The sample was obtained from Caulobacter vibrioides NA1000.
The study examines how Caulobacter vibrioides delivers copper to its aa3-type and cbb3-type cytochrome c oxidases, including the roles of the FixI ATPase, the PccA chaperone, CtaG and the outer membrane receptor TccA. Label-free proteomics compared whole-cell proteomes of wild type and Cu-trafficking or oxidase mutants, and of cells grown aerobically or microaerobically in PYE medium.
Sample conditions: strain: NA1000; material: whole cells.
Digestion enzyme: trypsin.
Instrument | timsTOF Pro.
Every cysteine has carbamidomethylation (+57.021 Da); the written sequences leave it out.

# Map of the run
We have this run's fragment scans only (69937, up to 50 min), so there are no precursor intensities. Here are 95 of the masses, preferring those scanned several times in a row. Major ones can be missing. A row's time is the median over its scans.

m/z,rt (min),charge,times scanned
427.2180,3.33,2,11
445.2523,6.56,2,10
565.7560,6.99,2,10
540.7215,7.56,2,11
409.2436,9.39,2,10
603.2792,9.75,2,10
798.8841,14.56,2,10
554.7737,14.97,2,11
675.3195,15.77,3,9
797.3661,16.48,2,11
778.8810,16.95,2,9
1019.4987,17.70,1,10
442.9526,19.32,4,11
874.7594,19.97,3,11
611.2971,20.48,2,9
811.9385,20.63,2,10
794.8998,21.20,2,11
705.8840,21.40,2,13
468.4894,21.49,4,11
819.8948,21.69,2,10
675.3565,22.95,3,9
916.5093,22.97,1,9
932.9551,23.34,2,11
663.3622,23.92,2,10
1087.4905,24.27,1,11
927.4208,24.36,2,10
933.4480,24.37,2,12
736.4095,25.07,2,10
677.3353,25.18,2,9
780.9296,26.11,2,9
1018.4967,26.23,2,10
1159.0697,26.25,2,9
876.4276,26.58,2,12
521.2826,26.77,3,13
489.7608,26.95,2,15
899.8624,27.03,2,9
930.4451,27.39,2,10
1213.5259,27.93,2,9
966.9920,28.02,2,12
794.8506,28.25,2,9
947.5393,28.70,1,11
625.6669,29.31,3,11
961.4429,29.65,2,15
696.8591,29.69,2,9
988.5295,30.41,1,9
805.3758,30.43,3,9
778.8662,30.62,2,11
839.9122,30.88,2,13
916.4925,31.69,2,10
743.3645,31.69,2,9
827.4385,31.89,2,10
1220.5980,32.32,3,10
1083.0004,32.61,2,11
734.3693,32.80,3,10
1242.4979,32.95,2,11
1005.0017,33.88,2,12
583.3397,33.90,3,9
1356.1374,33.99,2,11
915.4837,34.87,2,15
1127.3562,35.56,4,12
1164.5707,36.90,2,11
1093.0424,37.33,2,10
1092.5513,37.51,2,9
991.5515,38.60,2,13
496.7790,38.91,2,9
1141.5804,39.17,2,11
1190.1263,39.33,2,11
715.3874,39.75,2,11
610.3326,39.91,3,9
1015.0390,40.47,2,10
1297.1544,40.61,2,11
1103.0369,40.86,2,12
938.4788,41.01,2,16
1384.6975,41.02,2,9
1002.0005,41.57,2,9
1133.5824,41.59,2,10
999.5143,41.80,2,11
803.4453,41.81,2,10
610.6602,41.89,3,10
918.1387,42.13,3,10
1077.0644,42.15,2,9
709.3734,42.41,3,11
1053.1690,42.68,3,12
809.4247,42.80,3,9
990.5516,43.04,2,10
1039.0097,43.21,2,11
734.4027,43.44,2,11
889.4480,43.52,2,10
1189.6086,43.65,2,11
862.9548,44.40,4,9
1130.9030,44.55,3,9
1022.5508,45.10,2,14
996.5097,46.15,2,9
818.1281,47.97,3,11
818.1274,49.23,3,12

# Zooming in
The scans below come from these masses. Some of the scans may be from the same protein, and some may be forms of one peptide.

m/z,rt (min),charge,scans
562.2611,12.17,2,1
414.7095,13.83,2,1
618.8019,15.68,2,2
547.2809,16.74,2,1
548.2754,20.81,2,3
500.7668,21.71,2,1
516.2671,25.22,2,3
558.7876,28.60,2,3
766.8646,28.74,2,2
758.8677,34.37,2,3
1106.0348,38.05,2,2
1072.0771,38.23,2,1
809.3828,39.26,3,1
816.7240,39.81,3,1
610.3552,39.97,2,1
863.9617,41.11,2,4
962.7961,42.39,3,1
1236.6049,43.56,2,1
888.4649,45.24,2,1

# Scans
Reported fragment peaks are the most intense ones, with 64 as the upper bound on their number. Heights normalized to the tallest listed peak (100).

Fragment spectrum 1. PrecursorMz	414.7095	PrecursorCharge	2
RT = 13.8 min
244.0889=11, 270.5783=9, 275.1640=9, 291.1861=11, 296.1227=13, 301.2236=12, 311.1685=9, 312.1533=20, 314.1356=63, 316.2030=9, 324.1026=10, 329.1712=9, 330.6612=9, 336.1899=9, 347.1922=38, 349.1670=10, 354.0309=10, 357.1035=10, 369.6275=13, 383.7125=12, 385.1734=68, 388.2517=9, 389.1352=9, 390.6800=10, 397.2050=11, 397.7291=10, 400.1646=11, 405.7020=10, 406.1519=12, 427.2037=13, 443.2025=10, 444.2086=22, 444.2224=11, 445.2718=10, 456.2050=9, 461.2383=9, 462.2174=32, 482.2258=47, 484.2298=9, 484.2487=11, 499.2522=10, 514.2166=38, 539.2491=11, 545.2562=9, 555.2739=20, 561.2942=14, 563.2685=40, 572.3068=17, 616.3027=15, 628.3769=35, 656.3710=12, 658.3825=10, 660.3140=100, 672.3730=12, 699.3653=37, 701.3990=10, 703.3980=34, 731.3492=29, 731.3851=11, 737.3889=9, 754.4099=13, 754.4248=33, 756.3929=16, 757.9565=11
Peak identities: y3 347.1922, y4 462.2174, y5 563.2685, y6 660.3140, y6^2 330.6612, y7 731.3492, b5 482.2258, y4-18 444.2086, y5-18 545.2562, parent-18^2 405.7020, internal PTD-18 296.1227, internal PTD 314.1356, internal APTD 385.1734
Proposed peptide: PAPTDAEK (confidence 0.98)
Protein: Cytochrome c (CCNA_01268, A0A0H3C7Q4)

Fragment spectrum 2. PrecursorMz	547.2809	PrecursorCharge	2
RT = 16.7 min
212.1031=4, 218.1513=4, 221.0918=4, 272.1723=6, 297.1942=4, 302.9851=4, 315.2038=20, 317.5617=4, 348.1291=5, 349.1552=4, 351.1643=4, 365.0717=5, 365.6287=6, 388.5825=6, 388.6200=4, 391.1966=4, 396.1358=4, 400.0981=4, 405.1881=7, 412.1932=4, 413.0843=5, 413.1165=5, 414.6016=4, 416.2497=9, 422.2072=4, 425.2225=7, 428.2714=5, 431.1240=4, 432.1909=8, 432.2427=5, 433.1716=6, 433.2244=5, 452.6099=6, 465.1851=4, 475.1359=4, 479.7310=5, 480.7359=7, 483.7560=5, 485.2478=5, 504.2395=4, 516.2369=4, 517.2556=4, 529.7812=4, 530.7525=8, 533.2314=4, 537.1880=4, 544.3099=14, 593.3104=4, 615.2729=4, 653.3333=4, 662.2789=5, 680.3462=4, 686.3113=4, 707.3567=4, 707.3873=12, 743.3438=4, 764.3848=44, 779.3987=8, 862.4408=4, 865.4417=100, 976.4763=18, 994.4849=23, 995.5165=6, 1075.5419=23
Peak identities: y2 218.1513, y3 315.2038, y4 416.2497, y5 544.3099, y8 865.4417, y8^2 433.2244, y9 994.4849, y3-18 297.1942, y9-18 976.4763, internal GY 221.0918
Proposed peptide: VETGYQTPAK (confidence 0.99)
Protein: Cytochrome c (CCNA_01268, A0A0H3C7Q4)

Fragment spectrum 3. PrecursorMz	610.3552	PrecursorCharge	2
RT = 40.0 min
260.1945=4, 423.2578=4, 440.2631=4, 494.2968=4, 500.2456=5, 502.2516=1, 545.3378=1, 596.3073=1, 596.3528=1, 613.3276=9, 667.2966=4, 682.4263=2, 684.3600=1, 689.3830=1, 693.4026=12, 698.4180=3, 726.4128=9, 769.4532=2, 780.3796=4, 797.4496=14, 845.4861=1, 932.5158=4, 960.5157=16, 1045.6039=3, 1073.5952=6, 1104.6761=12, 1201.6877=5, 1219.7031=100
Peak identities: y2 260.1945, y3 423.2578, y4 494.2968, y9 1104.6761, b4 500.2456, b5 613.3276, b6 726.4128, b7 797.4496, b8 960.5157, b9 1073.5952, b5-17 596.3073, a6 698.4180, a7 769.4532, a8 932.5158, a9 1045.6039, parent 1219.7031
Proposed peptide: DRIDLIAYLK (confidence 0.99)
Protein: Cytochrome c (CCNA_01268, A0A0H3C7Q4)
Probable co-eluting peptide: HNGGMGLLLSGVPGVPPAR (3+, m/z 610.33): y4 440.2631, y6 596.3528, b7 667.2966, y7 693.4026, b8 780.3796

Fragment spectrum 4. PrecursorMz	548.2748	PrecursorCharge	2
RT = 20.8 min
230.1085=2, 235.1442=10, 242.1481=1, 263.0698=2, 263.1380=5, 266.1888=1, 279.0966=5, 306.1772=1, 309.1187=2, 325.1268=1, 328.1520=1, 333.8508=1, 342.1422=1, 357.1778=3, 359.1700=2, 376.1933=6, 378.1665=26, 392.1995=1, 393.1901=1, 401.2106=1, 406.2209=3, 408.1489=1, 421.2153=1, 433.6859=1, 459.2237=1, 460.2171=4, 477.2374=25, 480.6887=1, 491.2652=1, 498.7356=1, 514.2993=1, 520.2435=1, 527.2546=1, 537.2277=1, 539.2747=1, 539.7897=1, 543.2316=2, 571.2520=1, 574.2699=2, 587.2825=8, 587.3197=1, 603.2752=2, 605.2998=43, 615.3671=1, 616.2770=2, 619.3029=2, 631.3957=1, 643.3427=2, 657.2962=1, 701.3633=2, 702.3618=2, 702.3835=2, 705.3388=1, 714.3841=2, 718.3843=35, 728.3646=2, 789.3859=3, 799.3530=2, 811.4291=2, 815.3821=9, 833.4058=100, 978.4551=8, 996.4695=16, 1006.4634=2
Peak identities: y3 376.1933, y4 477.2374, y5 605.2998, y6 718.3843, y7 833.4058, y8 996.4695, y8^2 498.7356, b2 263.1380, b3 378.1665, b5 619.3029, y3-17 359.1700, y4-18 459.2237, y4-17 460.2171, y5-18 587.2825, y6-17 701.3633, y8-18 978.4551, a2 235.1442, parent-18^2 539.2747, internal LQ 242.1481, internal YD 279.0966, internal DLQ 357.1778
Proposed peptide: VYDLQTNSR (confidence 0.99)
Protein: ADP-heptose--LPS heptosyltransferase (CCNA_01103, A0A0H3C7B3)

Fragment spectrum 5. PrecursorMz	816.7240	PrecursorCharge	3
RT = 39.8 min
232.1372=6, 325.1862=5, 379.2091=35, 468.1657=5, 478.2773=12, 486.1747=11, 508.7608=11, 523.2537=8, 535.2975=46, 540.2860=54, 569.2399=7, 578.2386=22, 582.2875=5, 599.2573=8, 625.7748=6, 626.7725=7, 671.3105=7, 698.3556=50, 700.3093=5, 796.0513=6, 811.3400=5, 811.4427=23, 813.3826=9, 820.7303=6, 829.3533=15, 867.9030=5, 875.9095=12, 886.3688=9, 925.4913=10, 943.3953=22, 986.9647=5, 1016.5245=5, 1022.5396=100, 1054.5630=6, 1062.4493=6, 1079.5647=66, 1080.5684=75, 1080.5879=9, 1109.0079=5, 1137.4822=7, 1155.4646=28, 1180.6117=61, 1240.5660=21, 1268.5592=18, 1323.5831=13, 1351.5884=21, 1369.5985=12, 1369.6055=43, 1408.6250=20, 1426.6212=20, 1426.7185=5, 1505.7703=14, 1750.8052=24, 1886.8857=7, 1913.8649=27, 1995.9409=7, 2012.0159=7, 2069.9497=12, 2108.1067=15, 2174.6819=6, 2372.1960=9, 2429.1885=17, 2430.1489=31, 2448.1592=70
Peak identities: y2 232.1372, y3 379.2091, y4 478.2773, y5 535.2975, y6 698.3556, y7 811.4427, y8 925.4913, y9 1022.5396, y10 1079.5647, y10^2 540.2860, y11 1180.6117, y14 1505.7703, b4 486.1747, b5 599.2573, b6 700.3093, b7 829.3533, b8 886.3688, b9 943.3953, b11 1155.4646, b11^2 578.2386, b12 1268.5592, b13 1369.6055, b14 1426.6212, b17 1750.8052, b17^2 875.9095, b18 1913.8649, b20 2069.9497, b21^2 1109.0079, y11-17^2 582.2875, b4-18 468.1657, b7-18 811.3400, b11-18^2 569.2399, b12-18^2 625.7748, b13-18 1351.5884, b14-18 1408.6250, a12 1240.5660, parent 2448.1592, internal PNL 325.1862, y10 iso1 1080.5684
Proposed peptide: SCHTITEGGPDLTGPNLYGVFGR (confidence 0.99)
Protein: Cytochrome c (CCNA_01268, A0A0H3C7Q4)

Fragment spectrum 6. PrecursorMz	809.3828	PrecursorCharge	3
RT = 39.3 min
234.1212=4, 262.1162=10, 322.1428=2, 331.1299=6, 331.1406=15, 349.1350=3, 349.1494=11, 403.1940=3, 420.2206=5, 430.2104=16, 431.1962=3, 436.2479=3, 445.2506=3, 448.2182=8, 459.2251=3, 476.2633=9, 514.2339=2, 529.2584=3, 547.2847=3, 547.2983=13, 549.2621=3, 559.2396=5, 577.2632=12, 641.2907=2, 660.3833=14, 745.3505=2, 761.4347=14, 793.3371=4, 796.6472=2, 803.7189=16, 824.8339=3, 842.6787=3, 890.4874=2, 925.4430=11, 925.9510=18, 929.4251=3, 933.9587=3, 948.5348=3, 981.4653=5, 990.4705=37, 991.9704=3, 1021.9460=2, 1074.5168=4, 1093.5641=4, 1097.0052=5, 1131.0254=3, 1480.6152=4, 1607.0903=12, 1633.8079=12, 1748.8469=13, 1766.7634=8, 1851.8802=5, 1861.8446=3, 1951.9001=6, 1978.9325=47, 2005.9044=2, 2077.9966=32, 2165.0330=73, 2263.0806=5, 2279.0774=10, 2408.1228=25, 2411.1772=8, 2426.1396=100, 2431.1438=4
Peak identities: y4 476.2633, y5 547.2983, y6 660.3833, y7 761.4347, y8^2 445.2506, y10 1093.5641, y15 1633.8079, y16 1748.8469, y17^2 925.4430, y18 1978.9325, y19 2077.9966, y20 2165.0330, y21 2279.0774, b2 262.1162, b3 349.1494, b4 448.2182, b5 577.2632, b7 793.3371, b13 1480.6152, b16 1766.7634, y8-18^2 436.2479, y18-17^2 981.4653, y20-17^2 1074.5168, y21-18^2 1131.0254, b3-18 331.1406, b4-18 430.2104, b4-17 431.1962, b15-17^2 824.8339, b17-18 1861.8446, a2 234.1212, a4 420.2206, a5 549.2621, parent-17^3 803.7189, parent 2426.1396, y17^2 iso1 925.9510
Proposed peptide: FNSVETDGRPDDFGQTLAMIGR (confidence 0.99)
Protein: ADP-heptose--LPS heptosyltransferase (CCNA_01103, A0A0H3C7B3)

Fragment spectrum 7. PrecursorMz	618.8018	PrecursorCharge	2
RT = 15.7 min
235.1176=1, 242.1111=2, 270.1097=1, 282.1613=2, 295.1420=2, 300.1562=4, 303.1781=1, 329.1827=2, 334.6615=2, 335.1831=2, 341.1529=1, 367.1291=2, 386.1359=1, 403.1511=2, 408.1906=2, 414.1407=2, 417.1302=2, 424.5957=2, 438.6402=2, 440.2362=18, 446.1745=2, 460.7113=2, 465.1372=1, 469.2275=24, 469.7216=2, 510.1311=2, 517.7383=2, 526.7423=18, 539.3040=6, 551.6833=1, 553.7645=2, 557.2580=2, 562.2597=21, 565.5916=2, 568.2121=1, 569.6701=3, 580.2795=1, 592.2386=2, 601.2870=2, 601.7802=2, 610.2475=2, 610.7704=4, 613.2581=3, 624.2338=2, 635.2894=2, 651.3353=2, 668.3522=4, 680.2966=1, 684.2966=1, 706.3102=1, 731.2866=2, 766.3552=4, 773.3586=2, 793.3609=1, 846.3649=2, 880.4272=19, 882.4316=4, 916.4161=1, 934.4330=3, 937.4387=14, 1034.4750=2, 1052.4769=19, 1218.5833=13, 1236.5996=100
Peak identities: y2 303.1781, y3 440.2362, y4 539.3040, y5 668.3522, y7 880.4272, y8^2 469.2275, y9 1052.4769, y9^2 526.7423, y10^2 562.2597, b3 300.1562, b9 934.4330, y6-17 766.3552, y8-17^2 460.7113, y9-18 1034.4750, y9-18^2 517.7383, b9-18 916.4161, parent 1236.5996, internal DGP 270.1097
Proposed peptide: LADGPDEVHQR (confidence 0.99)
Protein: Acyl-CoA dehydrogenase (CCNA_00726, A0A0H3C5E8)

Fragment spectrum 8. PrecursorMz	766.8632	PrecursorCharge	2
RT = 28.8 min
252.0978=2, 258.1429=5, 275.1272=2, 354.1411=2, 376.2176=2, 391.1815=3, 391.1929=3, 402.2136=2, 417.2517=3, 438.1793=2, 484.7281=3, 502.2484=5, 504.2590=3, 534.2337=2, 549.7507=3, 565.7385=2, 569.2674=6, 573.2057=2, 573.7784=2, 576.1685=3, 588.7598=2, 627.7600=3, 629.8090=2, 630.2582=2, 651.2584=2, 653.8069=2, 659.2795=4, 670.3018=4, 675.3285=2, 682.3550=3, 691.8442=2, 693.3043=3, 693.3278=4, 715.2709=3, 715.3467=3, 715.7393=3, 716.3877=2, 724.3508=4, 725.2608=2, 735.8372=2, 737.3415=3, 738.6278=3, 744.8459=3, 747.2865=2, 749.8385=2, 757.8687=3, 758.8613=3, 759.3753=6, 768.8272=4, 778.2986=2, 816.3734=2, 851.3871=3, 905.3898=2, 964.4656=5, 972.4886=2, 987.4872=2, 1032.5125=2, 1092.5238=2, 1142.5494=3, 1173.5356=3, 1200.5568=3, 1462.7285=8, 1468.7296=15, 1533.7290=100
Peak identities: y3 391.1815, y7 851.3871, y8 964.4656, y9 1092.5238, b6 569.2674, b7 682.3550, b11 1142.5494, y2-18 258.1429
Proposed peptide: SPGQAQLM(+15.99)EAIDEK (confidence 0.90)
Protein: PhoH-like protein (CCNA_02727, A0A0H3C9V0)

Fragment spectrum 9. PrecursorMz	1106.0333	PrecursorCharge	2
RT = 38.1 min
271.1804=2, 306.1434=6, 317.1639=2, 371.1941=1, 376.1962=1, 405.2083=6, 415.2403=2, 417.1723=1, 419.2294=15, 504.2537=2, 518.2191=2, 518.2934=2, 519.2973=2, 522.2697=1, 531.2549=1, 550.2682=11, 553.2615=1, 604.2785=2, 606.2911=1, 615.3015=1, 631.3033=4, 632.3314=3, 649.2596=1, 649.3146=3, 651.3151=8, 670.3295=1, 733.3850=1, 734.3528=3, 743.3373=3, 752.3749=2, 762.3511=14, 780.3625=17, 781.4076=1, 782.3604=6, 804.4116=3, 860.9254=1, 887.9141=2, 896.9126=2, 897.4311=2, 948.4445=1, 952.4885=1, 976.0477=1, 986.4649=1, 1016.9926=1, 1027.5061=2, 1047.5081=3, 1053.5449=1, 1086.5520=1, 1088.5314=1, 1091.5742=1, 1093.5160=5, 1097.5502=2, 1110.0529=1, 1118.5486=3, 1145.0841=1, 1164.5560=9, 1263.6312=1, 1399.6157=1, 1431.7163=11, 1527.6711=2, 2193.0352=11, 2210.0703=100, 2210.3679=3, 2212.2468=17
Peak identities: y3 405.2083, y4 518.2934, y5 632.3314, y6 733.3850, y7 804.4116, y10 1093.5160, y11 1164.5560, y12 1263.6312, y14 1431.7163, y17^2 896.9126, b3 306.1434, b4 419.2294, b5 550.2682, b6 651.3151, b7 780.3625, b9 948.4445, b10 1047.5081, b11 1118.5486, y5-17 615.3015, y17-18^2 887.9141, b7-18 762.3511, a5 522.2697
Proposed peptide: SAFLMTEPAVASSDATNIETR (confidence 0.99)
Protein: Acyl-CoA dehydrogenase (CCNA_00726, A0A0H3C5E8)

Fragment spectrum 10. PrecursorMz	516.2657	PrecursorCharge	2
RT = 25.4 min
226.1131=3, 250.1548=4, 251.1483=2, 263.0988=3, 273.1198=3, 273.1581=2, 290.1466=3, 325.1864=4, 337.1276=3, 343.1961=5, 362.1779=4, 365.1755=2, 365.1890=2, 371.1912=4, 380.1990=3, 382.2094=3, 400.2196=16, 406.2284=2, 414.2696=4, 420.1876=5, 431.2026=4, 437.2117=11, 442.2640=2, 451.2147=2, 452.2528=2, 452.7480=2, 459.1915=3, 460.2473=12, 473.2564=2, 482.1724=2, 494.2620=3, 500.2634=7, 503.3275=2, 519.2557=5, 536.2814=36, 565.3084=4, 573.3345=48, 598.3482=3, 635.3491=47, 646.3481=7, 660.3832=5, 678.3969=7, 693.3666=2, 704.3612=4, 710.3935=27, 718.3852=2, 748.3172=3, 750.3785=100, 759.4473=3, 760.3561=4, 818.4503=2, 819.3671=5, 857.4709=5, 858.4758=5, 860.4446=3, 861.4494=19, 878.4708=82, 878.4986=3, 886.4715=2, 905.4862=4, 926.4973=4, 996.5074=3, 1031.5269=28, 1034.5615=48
Peak identities: y4 460.2473, y5 573.3345, y6 710.3935, y7 857.4709, b4 459.1915, y6-17 693.3666, y8-18 926.4973, a4 431.2026, parent 1031.5269, y7 iso1 858.4758
Proposed peptide: SSFHLEGVR (confidence 0.95)
Protein: Endopygalactorunase (CCNA_00608, A0A0H3C448)

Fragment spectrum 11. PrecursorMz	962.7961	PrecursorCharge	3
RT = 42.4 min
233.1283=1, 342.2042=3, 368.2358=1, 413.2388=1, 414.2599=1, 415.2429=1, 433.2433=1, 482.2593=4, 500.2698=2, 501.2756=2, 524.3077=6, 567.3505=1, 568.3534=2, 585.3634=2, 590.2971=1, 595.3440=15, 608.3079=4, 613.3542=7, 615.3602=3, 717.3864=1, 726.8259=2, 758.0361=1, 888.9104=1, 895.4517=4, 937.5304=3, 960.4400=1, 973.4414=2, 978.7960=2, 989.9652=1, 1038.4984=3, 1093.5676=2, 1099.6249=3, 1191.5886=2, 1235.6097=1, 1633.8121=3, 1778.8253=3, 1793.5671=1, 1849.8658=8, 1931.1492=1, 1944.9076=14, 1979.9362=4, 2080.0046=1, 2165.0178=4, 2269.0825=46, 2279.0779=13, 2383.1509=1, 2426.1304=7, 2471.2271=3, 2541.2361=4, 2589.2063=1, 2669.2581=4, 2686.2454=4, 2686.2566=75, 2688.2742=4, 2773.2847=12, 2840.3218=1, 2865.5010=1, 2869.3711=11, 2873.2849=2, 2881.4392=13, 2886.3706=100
Relative to scan 6, this peptide measures about 460.24 Da heavier. Shared peaks include that scan's y10, y15, y20 and y21.
Peak identities: y10 1093.5676, y15 1633.8121, y17 1849.8658, y18^2 989.9652, y20 2165.0178, y21 2279.0779, y22 2426.1304, y23 2589.2063, y24 2686.2566, y25 2773.2847, b5 608.3079, y11-17 1191.5886, y24-17 2669.2581, b5-18 590.2971, parent 2886.3706
Proposed peptide: LSPYFNSVETDGRPDDFGQTLAMIGR (confidence 0.90)
Protein: ADP-heptose--LPS heptosyltransferase (CCNA_01103, A0A0H3C7B3)

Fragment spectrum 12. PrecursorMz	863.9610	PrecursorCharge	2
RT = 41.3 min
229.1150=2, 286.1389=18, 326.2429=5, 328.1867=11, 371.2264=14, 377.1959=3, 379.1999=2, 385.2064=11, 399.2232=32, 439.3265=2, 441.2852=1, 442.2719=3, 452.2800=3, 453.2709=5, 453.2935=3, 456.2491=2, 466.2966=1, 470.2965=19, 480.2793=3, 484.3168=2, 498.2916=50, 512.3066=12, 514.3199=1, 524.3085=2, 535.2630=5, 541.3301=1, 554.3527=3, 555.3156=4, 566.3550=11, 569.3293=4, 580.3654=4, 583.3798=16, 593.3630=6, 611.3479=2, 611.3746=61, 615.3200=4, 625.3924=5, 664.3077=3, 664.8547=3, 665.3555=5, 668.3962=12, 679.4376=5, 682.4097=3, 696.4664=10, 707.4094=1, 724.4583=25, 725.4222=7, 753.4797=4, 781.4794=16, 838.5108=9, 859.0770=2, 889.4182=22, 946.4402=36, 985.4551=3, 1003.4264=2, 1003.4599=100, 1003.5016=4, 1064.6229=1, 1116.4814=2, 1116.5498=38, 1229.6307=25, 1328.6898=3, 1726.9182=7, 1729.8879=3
Peak identities: y3 377.1959, y5 535.2630, y6 664.3077, y8 889.4182, y9 946.4402, y10 1003.4599, y11 1116.5498, y12 1229.6307, y12^2 615.3200, y13 1328.6898, y13^2 664.8547, b3 286.1389, b4 399.2232, b5 498.2916, b6 611.3746, b7 724.4583, b8 781.4794, b9 838.5108, y10-18 985.4551, b5-18 480.2793, b6-18 593.3630, a4 371.2264, a5 470.2965, a6 583.3798, a7 696.4664, parent 1726.9182, internal IVI 326.2429, internal DIV 328.1867, internal IVII 439.3265, y13^2 iso1 665.3555
Proposed peptide: GLDIVIIGGPQESAMAR (confidence 0.99)
Protein: ADP-heptose--LPS heptosyltransferase (CCNA_01103, A0A0H3C7B3)

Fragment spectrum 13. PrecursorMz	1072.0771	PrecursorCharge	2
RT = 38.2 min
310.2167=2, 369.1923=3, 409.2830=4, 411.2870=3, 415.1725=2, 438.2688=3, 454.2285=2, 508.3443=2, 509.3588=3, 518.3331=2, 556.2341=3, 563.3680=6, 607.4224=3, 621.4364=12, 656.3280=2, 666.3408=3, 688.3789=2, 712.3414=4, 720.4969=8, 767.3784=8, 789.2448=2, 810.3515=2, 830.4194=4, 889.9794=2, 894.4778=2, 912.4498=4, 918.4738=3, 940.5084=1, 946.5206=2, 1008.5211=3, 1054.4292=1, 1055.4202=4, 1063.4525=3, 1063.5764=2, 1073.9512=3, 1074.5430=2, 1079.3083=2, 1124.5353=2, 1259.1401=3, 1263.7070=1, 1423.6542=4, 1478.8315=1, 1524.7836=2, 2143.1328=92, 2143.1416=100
Peak identities: y3 369.1923, y6 666.3408, y7 767.3784, y9 1008.5211, y13 1423.6542, y13^2 712.3414, b3 310.2167, b4 409.2830, b5 508.3443, b6 621.4364, b7 720.4969, b12 1263.7070, parent-17^2 1063.5764, parent 2143.1416
Proposed peptide: VPLVVIVGENDQITPAEGHR (confidence 0.99)
Protein: Alpha/beta hydrolase family protein (CCNA_03197, A0A0H3CCI3)

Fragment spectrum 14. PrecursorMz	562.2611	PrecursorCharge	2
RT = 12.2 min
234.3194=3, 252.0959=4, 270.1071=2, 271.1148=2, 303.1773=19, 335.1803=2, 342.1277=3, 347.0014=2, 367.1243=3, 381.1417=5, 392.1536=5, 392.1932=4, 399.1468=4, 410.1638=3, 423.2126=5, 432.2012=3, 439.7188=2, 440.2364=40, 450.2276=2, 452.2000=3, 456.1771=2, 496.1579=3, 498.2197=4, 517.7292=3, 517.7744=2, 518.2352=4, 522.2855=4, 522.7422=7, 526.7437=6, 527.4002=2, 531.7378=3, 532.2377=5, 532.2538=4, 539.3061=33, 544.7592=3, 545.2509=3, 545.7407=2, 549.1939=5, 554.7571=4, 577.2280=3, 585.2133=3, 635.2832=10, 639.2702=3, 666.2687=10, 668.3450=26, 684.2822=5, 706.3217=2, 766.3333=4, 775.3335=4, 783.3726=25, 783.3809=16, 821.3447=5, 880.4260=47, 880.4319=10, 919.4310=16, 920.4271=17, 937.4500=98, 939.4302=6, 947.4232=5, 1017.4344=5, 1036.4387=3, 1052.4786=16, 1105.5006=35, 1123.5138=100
Against scan 7, the neutral mass is about 113.08 Da lighter. The peaks in common include that scan's y2, y3, y4, y5, y7, y9 and y9^2. Moved by the same mass: that scan's b9 to 821.3447 (b8 here).
Peak identities: y2 303.1773, y3 440.2364, y4 539.3061, y5 668.3450, y6 783.3726, y6^2 392.1932, y7 880.4260, y8 937.4500, y9 1052.4786, y9^2 526.7437, b5 456.1771, b6 585.2133, b7 684.2822, b8 821.3447, y3-17 423.2126, y4-17 522.2855, y7-17^2 432.2012, y8-18 919.4310, y8-17 920.4271, y9-18^2 517.7292, y9-17^2 518.2352, b7-18 666.2687, parent 1123.5138, internal DGP 270.1071, internal PDE 342.1277
Proposed peptide: ADGPDEVHQR (confidence 0.99)
Protein: Acyl-CoA dehydrogenase (CCNA_00726, A0A0H3C5E8)

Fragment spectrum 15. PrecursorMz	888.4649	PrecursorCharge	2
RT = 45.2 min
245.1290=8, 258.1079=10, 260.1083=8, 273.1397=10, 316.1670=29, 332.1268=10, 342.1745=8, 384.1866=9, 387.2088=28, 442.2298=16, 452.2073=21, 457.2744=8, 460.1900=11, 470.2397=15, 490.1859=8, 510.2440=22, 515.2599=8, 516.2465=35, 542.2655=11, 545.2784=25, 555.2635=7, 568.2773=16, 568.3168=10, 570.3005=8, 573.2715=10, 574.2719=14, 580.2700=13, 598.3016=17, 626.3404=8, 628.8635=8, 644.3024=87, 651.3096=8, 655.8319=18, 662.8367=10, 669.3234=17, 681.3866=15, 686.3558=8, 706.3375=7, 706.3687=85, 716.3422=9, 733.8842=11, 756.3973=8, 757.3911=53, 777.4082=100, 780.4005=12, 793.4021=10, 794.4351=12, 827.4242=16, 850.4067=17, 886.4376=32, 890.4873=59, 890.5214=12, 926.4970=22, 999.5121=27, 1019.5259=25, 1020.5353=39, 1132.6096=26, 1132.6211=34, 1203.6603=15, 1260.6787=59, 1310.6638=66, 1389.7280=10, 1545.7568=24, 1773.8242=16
Peak identities: y4 510.2440, y6 706.3687, y7 777.4082, y8 890.4873, y9 1019.5259, y10 1132.6211, y11 1203.6603, y12 1260.6787, y13 1389.7280, b3 316.1670, b4 387.2088, b5 516.2465, b6 573.2715, b7 644.3024, b8 757.3911, b9 886.4376, b10 999.5121, y13-18^2 686.3558, b6-18 555.2635, a6 545.2784, internal AEG 258.1079, internal MAE 332.1268
Proposed peptide: ALMAEGAIEIAPVGFMR (confidence 0.99)
Protein: PhoH-like protein (CCNA_02727, A0A0H3C9V0)

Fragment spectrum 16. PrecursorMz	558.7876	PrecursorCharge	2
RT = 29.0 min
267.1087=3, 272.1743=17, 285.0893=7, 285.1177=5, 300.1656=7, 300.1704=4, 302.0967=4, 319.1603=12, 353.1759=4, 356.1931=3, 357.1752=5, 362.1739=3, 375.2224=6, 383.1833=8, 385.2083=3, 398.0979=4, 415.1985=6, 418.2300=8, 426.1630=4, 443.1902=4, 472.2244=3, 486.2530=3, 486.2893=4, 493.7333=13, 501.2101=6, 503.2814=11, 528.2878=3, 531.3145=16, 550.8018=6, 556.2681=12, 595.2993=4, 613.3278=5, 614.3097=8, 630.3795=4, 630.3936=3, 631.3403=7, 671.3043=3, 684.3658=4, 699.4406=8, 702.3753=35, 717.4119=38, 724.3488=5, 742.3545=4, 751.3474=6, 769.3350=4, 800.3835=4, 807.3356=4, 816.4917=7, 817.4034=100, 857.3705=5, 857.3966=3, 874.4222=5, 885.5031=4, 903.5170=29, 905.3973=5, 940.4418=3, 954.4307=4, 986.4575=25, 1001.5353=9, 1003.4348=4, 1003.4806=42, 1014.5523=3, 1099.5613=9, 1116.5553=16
Peak identities: y3 375.2224, y4 503.2814, y5 631.3403, y6 702.3753, y7 817.4034, y8 1003.4806, b2 300.1704, b3 415.1985, b6 742.3545, y4-17 486.2530, y5-18 613.3278, y5-17 614.3097, y6-18 684.3658, y7-17 800.3835, y8-17 986.4575, y8-17^2 493.7333, b6-18 724.3488, a2 272.1743, internal QLD 357.1752, internal DAQQ 443.1902, internal WDAQ 501.2101
Proposed peptide: IWDAQQLDK (confidence 0.99)
Protein: Cytochrome c (CCNA_01268, A0A0H3C7Q4)

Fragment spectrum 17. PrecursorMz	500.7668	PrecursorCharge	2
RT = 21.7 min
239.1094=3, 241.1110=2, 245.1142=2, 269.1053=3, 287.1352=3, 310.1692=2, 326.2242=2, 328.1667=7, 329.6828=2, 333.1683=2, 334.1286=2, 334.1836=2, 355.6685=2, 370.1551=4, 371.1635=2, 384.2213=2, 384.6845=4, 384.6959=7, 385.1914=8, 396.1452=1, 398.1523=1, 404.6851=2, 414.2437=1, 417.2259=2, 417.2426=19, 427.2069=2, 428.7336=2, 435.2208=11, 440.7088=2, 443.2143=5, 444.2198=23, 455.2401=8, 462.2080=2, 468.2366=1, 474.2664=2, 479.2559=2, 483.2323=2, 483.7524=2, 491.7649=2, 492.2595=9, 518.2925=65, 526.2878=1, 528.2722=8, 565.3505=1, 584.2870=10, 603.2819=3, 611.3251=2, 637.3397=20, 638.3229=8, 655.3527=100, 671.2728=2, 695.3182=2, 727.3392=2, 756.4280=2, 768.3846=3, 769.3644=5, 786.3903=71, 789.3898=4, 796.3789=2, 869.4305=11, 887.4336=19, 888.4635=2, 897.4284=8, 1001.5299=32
Peak identities: y3 417.2426, y4 518.2925, y5 655.3527, y6 786.3903, y7 887.4336, y7^2 444.2198, b4 483.2323, b5 584.2870, y2-17 287.1352, y5-18 637.3397, y5-17 638.3229, y6-18 768.3846, y6-17 769.3644, y6-18^2 384.6959, y6-17^2 385.1914, y7-18 869.4305, y7-18^2 435.2208, b3-18 328.1667, a4 455.2401, parent-18^2 491.7649, parent-17^2 492.2595, internal MH-28 241.1110, internal MH 269.1053, internal TMH 370.1551
Proposed peptide: LTMHTLER (confidence 0.99)
Protein: ADP-heptose--LPS heptosyltransferase (CCNA_01103, A0A0H3C7B3)

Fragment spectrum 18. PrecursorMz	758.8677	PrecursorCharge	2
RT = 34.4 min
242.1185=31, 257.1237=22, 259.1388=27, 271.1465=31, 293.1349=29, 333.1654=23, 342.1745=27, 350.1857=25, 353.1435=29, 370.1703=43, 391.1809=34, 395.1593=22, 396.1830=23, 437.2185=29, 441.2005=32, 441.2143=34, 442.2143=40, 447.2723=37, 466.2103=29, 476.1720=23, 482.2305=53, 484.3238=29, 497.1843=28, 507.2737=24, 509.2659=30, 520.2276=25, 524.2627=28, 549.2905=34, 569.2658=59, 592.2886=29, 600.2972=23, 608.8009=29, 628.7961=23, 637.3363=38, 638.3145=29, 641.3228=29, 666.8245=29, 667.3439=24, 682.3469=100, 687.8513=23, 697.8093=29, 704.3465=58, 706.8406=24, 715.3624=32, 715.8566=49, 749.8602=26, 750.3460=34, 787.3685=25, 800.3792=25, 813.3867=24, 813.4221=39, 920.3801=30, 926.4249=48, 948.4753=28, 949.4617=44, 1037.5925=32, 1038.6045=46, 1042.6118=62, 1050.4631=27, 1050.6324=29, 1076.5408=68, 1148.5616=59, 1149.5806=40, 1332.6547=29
Against scan 8, the neutral mass is about 15.99 Da lighter. Recurring here: that scan's b6, b7 and y3. Moved by the same mass: scan 8's y8 to 948.4753, y9 to 1076.5408.
Peak identities: y3 391.1809, y6 704.3465, y8 948.4753, y9 1076.5408, y11^2 638.3145, y12 1332.6547, y12^2 666.8245, y13^2 715.3624, b4 370.1703, b5 441.2143, b6 569.2658, b7 682.3469, b8 813.3867, y13-17^2 706.8406, b4-17 353.1435, a4 342.1745, parent-18^2 749.8602, parent-17^2 750.3460, internal GQA 257.1237
Proposed peptide: SPGQAQLMEAIDEK (confidence 0.99)
Protein: PhoH-like protein (CCNA_02727, A0A0H3C9V0)

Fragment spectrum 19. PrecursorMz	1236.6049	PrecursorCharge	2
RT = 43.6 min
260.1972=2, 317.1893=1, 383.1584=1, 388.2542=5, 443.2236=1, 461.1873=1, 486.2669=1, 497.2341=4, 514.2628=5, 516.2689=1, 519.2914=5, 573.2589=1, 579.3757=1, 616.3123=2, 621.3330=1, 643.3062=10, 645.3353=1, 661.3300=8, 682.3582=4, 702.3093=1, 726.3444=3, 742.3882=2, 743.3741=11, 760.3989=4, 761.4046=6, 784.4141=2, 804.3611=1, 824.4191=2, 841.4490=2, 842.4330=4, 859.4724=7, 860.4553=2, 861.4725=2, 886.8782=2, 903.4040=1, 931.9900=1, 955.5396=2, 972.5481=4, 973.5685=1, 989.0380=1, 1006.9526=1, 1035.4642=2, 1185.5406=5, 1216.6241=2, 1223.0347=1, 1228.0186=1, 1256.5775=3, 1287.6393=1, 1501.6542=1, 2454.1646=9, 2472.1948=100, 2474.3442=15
Peak identities: y2 260.1972, y3 388.2542, y4 519.2914, y5 682.3582, y9 1185.5406, y10 1256.5775, b4 443.2236, b5 514.2628, b6 661.3300, b7 760.3989, b8 859.4724, b9 972.5481, b11 1216.6241, b12 1287.6393, b5-17 497.2341, b7-18 742.3882, b7-17 743.3741, b8-18 841.4490, b8-17 842.4330, a5 486.2669, parent 2472.1948
Proposed peptide: TLNNAFVVIDEAQNCTYMQLK (confidence 0.99)
Protein: PhoH-like protein (CCNA_02727, A0A0H3C9V0)

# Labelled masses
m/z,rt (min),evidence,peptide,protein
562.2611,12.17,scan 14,ADGPDEVHQR,Acyl-CoA dehydrogenase (A0A0H3C5E8)
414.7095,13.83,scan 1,PAPTDAEK,Cytochrome c (A0A0H3C7Q4)
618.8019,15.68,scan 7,LADGPDEVHQR,Acyl-CoA dehydrogenase (A0A0H3C5E8)
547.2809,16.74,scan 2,VETGYQTPAK,Cytochrome c (A0A0H3C7Q4)
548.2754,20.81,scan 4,VYDLQTNSR,ADP-heptose--LPS heptosyltransferase (A0A0H3C7B3)
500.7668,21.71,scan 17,LTMHTLER,ADP-heptose--LPS heptosyltransferase (A0A0H3C7B3)
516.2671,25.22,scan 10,SSFHLEGVR,Endopygalactorunase (A0A0H3C448)
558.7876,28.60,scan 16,IWDAQQLDK,Cytochrome c (A0A0H3C7Q4)
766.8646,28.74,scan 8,SPGQAQLM(+15.99)EAIDEK,PhoH-like protein (A0A0H3C9V0)
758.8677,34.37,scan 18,SPGQAQLMEAIDEK,PhoH-like protein (A0A0H3C9V0)
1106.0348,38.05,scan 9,SAFLMTEPAVASSDATNIETR,Acyl-CoA dehydrogenase (A0A0H3C5E8)
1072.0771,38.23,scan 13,VPLVVIVGENDQITPAEGHR,Alpha/beta hydrolase family protein (A0A0H3CCI3)
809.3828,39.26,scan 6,FNSVETDGRPDDFGQTLAMIGR,ADP-heptose--LPS heptosyltransferase (A0A0H3C7B3)
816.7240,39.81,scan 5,SCHTITEGGPDLTGPNLYGVFGR,Cytochrome c (A0A0H3C7Q4)
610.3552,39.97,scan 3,DRIDLIAYLK,Cytochrome c (A0A0H3C7Q4)
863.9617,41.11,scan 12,GLDIVIIGGPQESAMAR,ADP-heptose--LPS heptosyltransferase (A0A0H3C7B3)
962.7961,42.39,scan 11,LSPYFNSVETDGRPDDFGQTLAMIGR,ADP-heptose--LPS heptosyltransferase (A0A0H3C7B3)
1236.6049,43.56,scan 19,TLNNAFVVIDEAQNCTYMQLK,PhoH-like protein (A0A0H3C9V0)
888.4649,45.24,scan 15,ALMAEGAIEIAPVGFMR,PhoH-like protein (A0A0H3C9V0)

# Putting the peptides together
- Scans 1, 2, 3, 5 and 16: 5 peptides of Cytochrome c (CCNA_01268, A0A0H3C7Q4). These scans cover residues 40-47, 75-97, 117-125 and 149-168 of its 168 residues.
- Scans 4, 6, 11, 12 and 17: 5 peptides of ADP-heptose--LPS heptosyltransferase (CCNA_01103, A0A0H3C7B3). These scans cover residues 52-77, 86-94, 126-133 and 213-229 of its 323 residues.
- Scans 7, 9 and 14: 3 peptides of Acyl-CoA dehydrogenase (CCNA_00726, A0A0H3C5E8). These scans cover residues 144-164 and 394-404 of its 435 residues.
- Scans 8, 15, 18 and 19: 3 peptides of PhoH-like protein (CCNA_02727, A0A0H3C9V0). These scans cover residues 65-78, 157-173 and 176-196 of its 262 residues.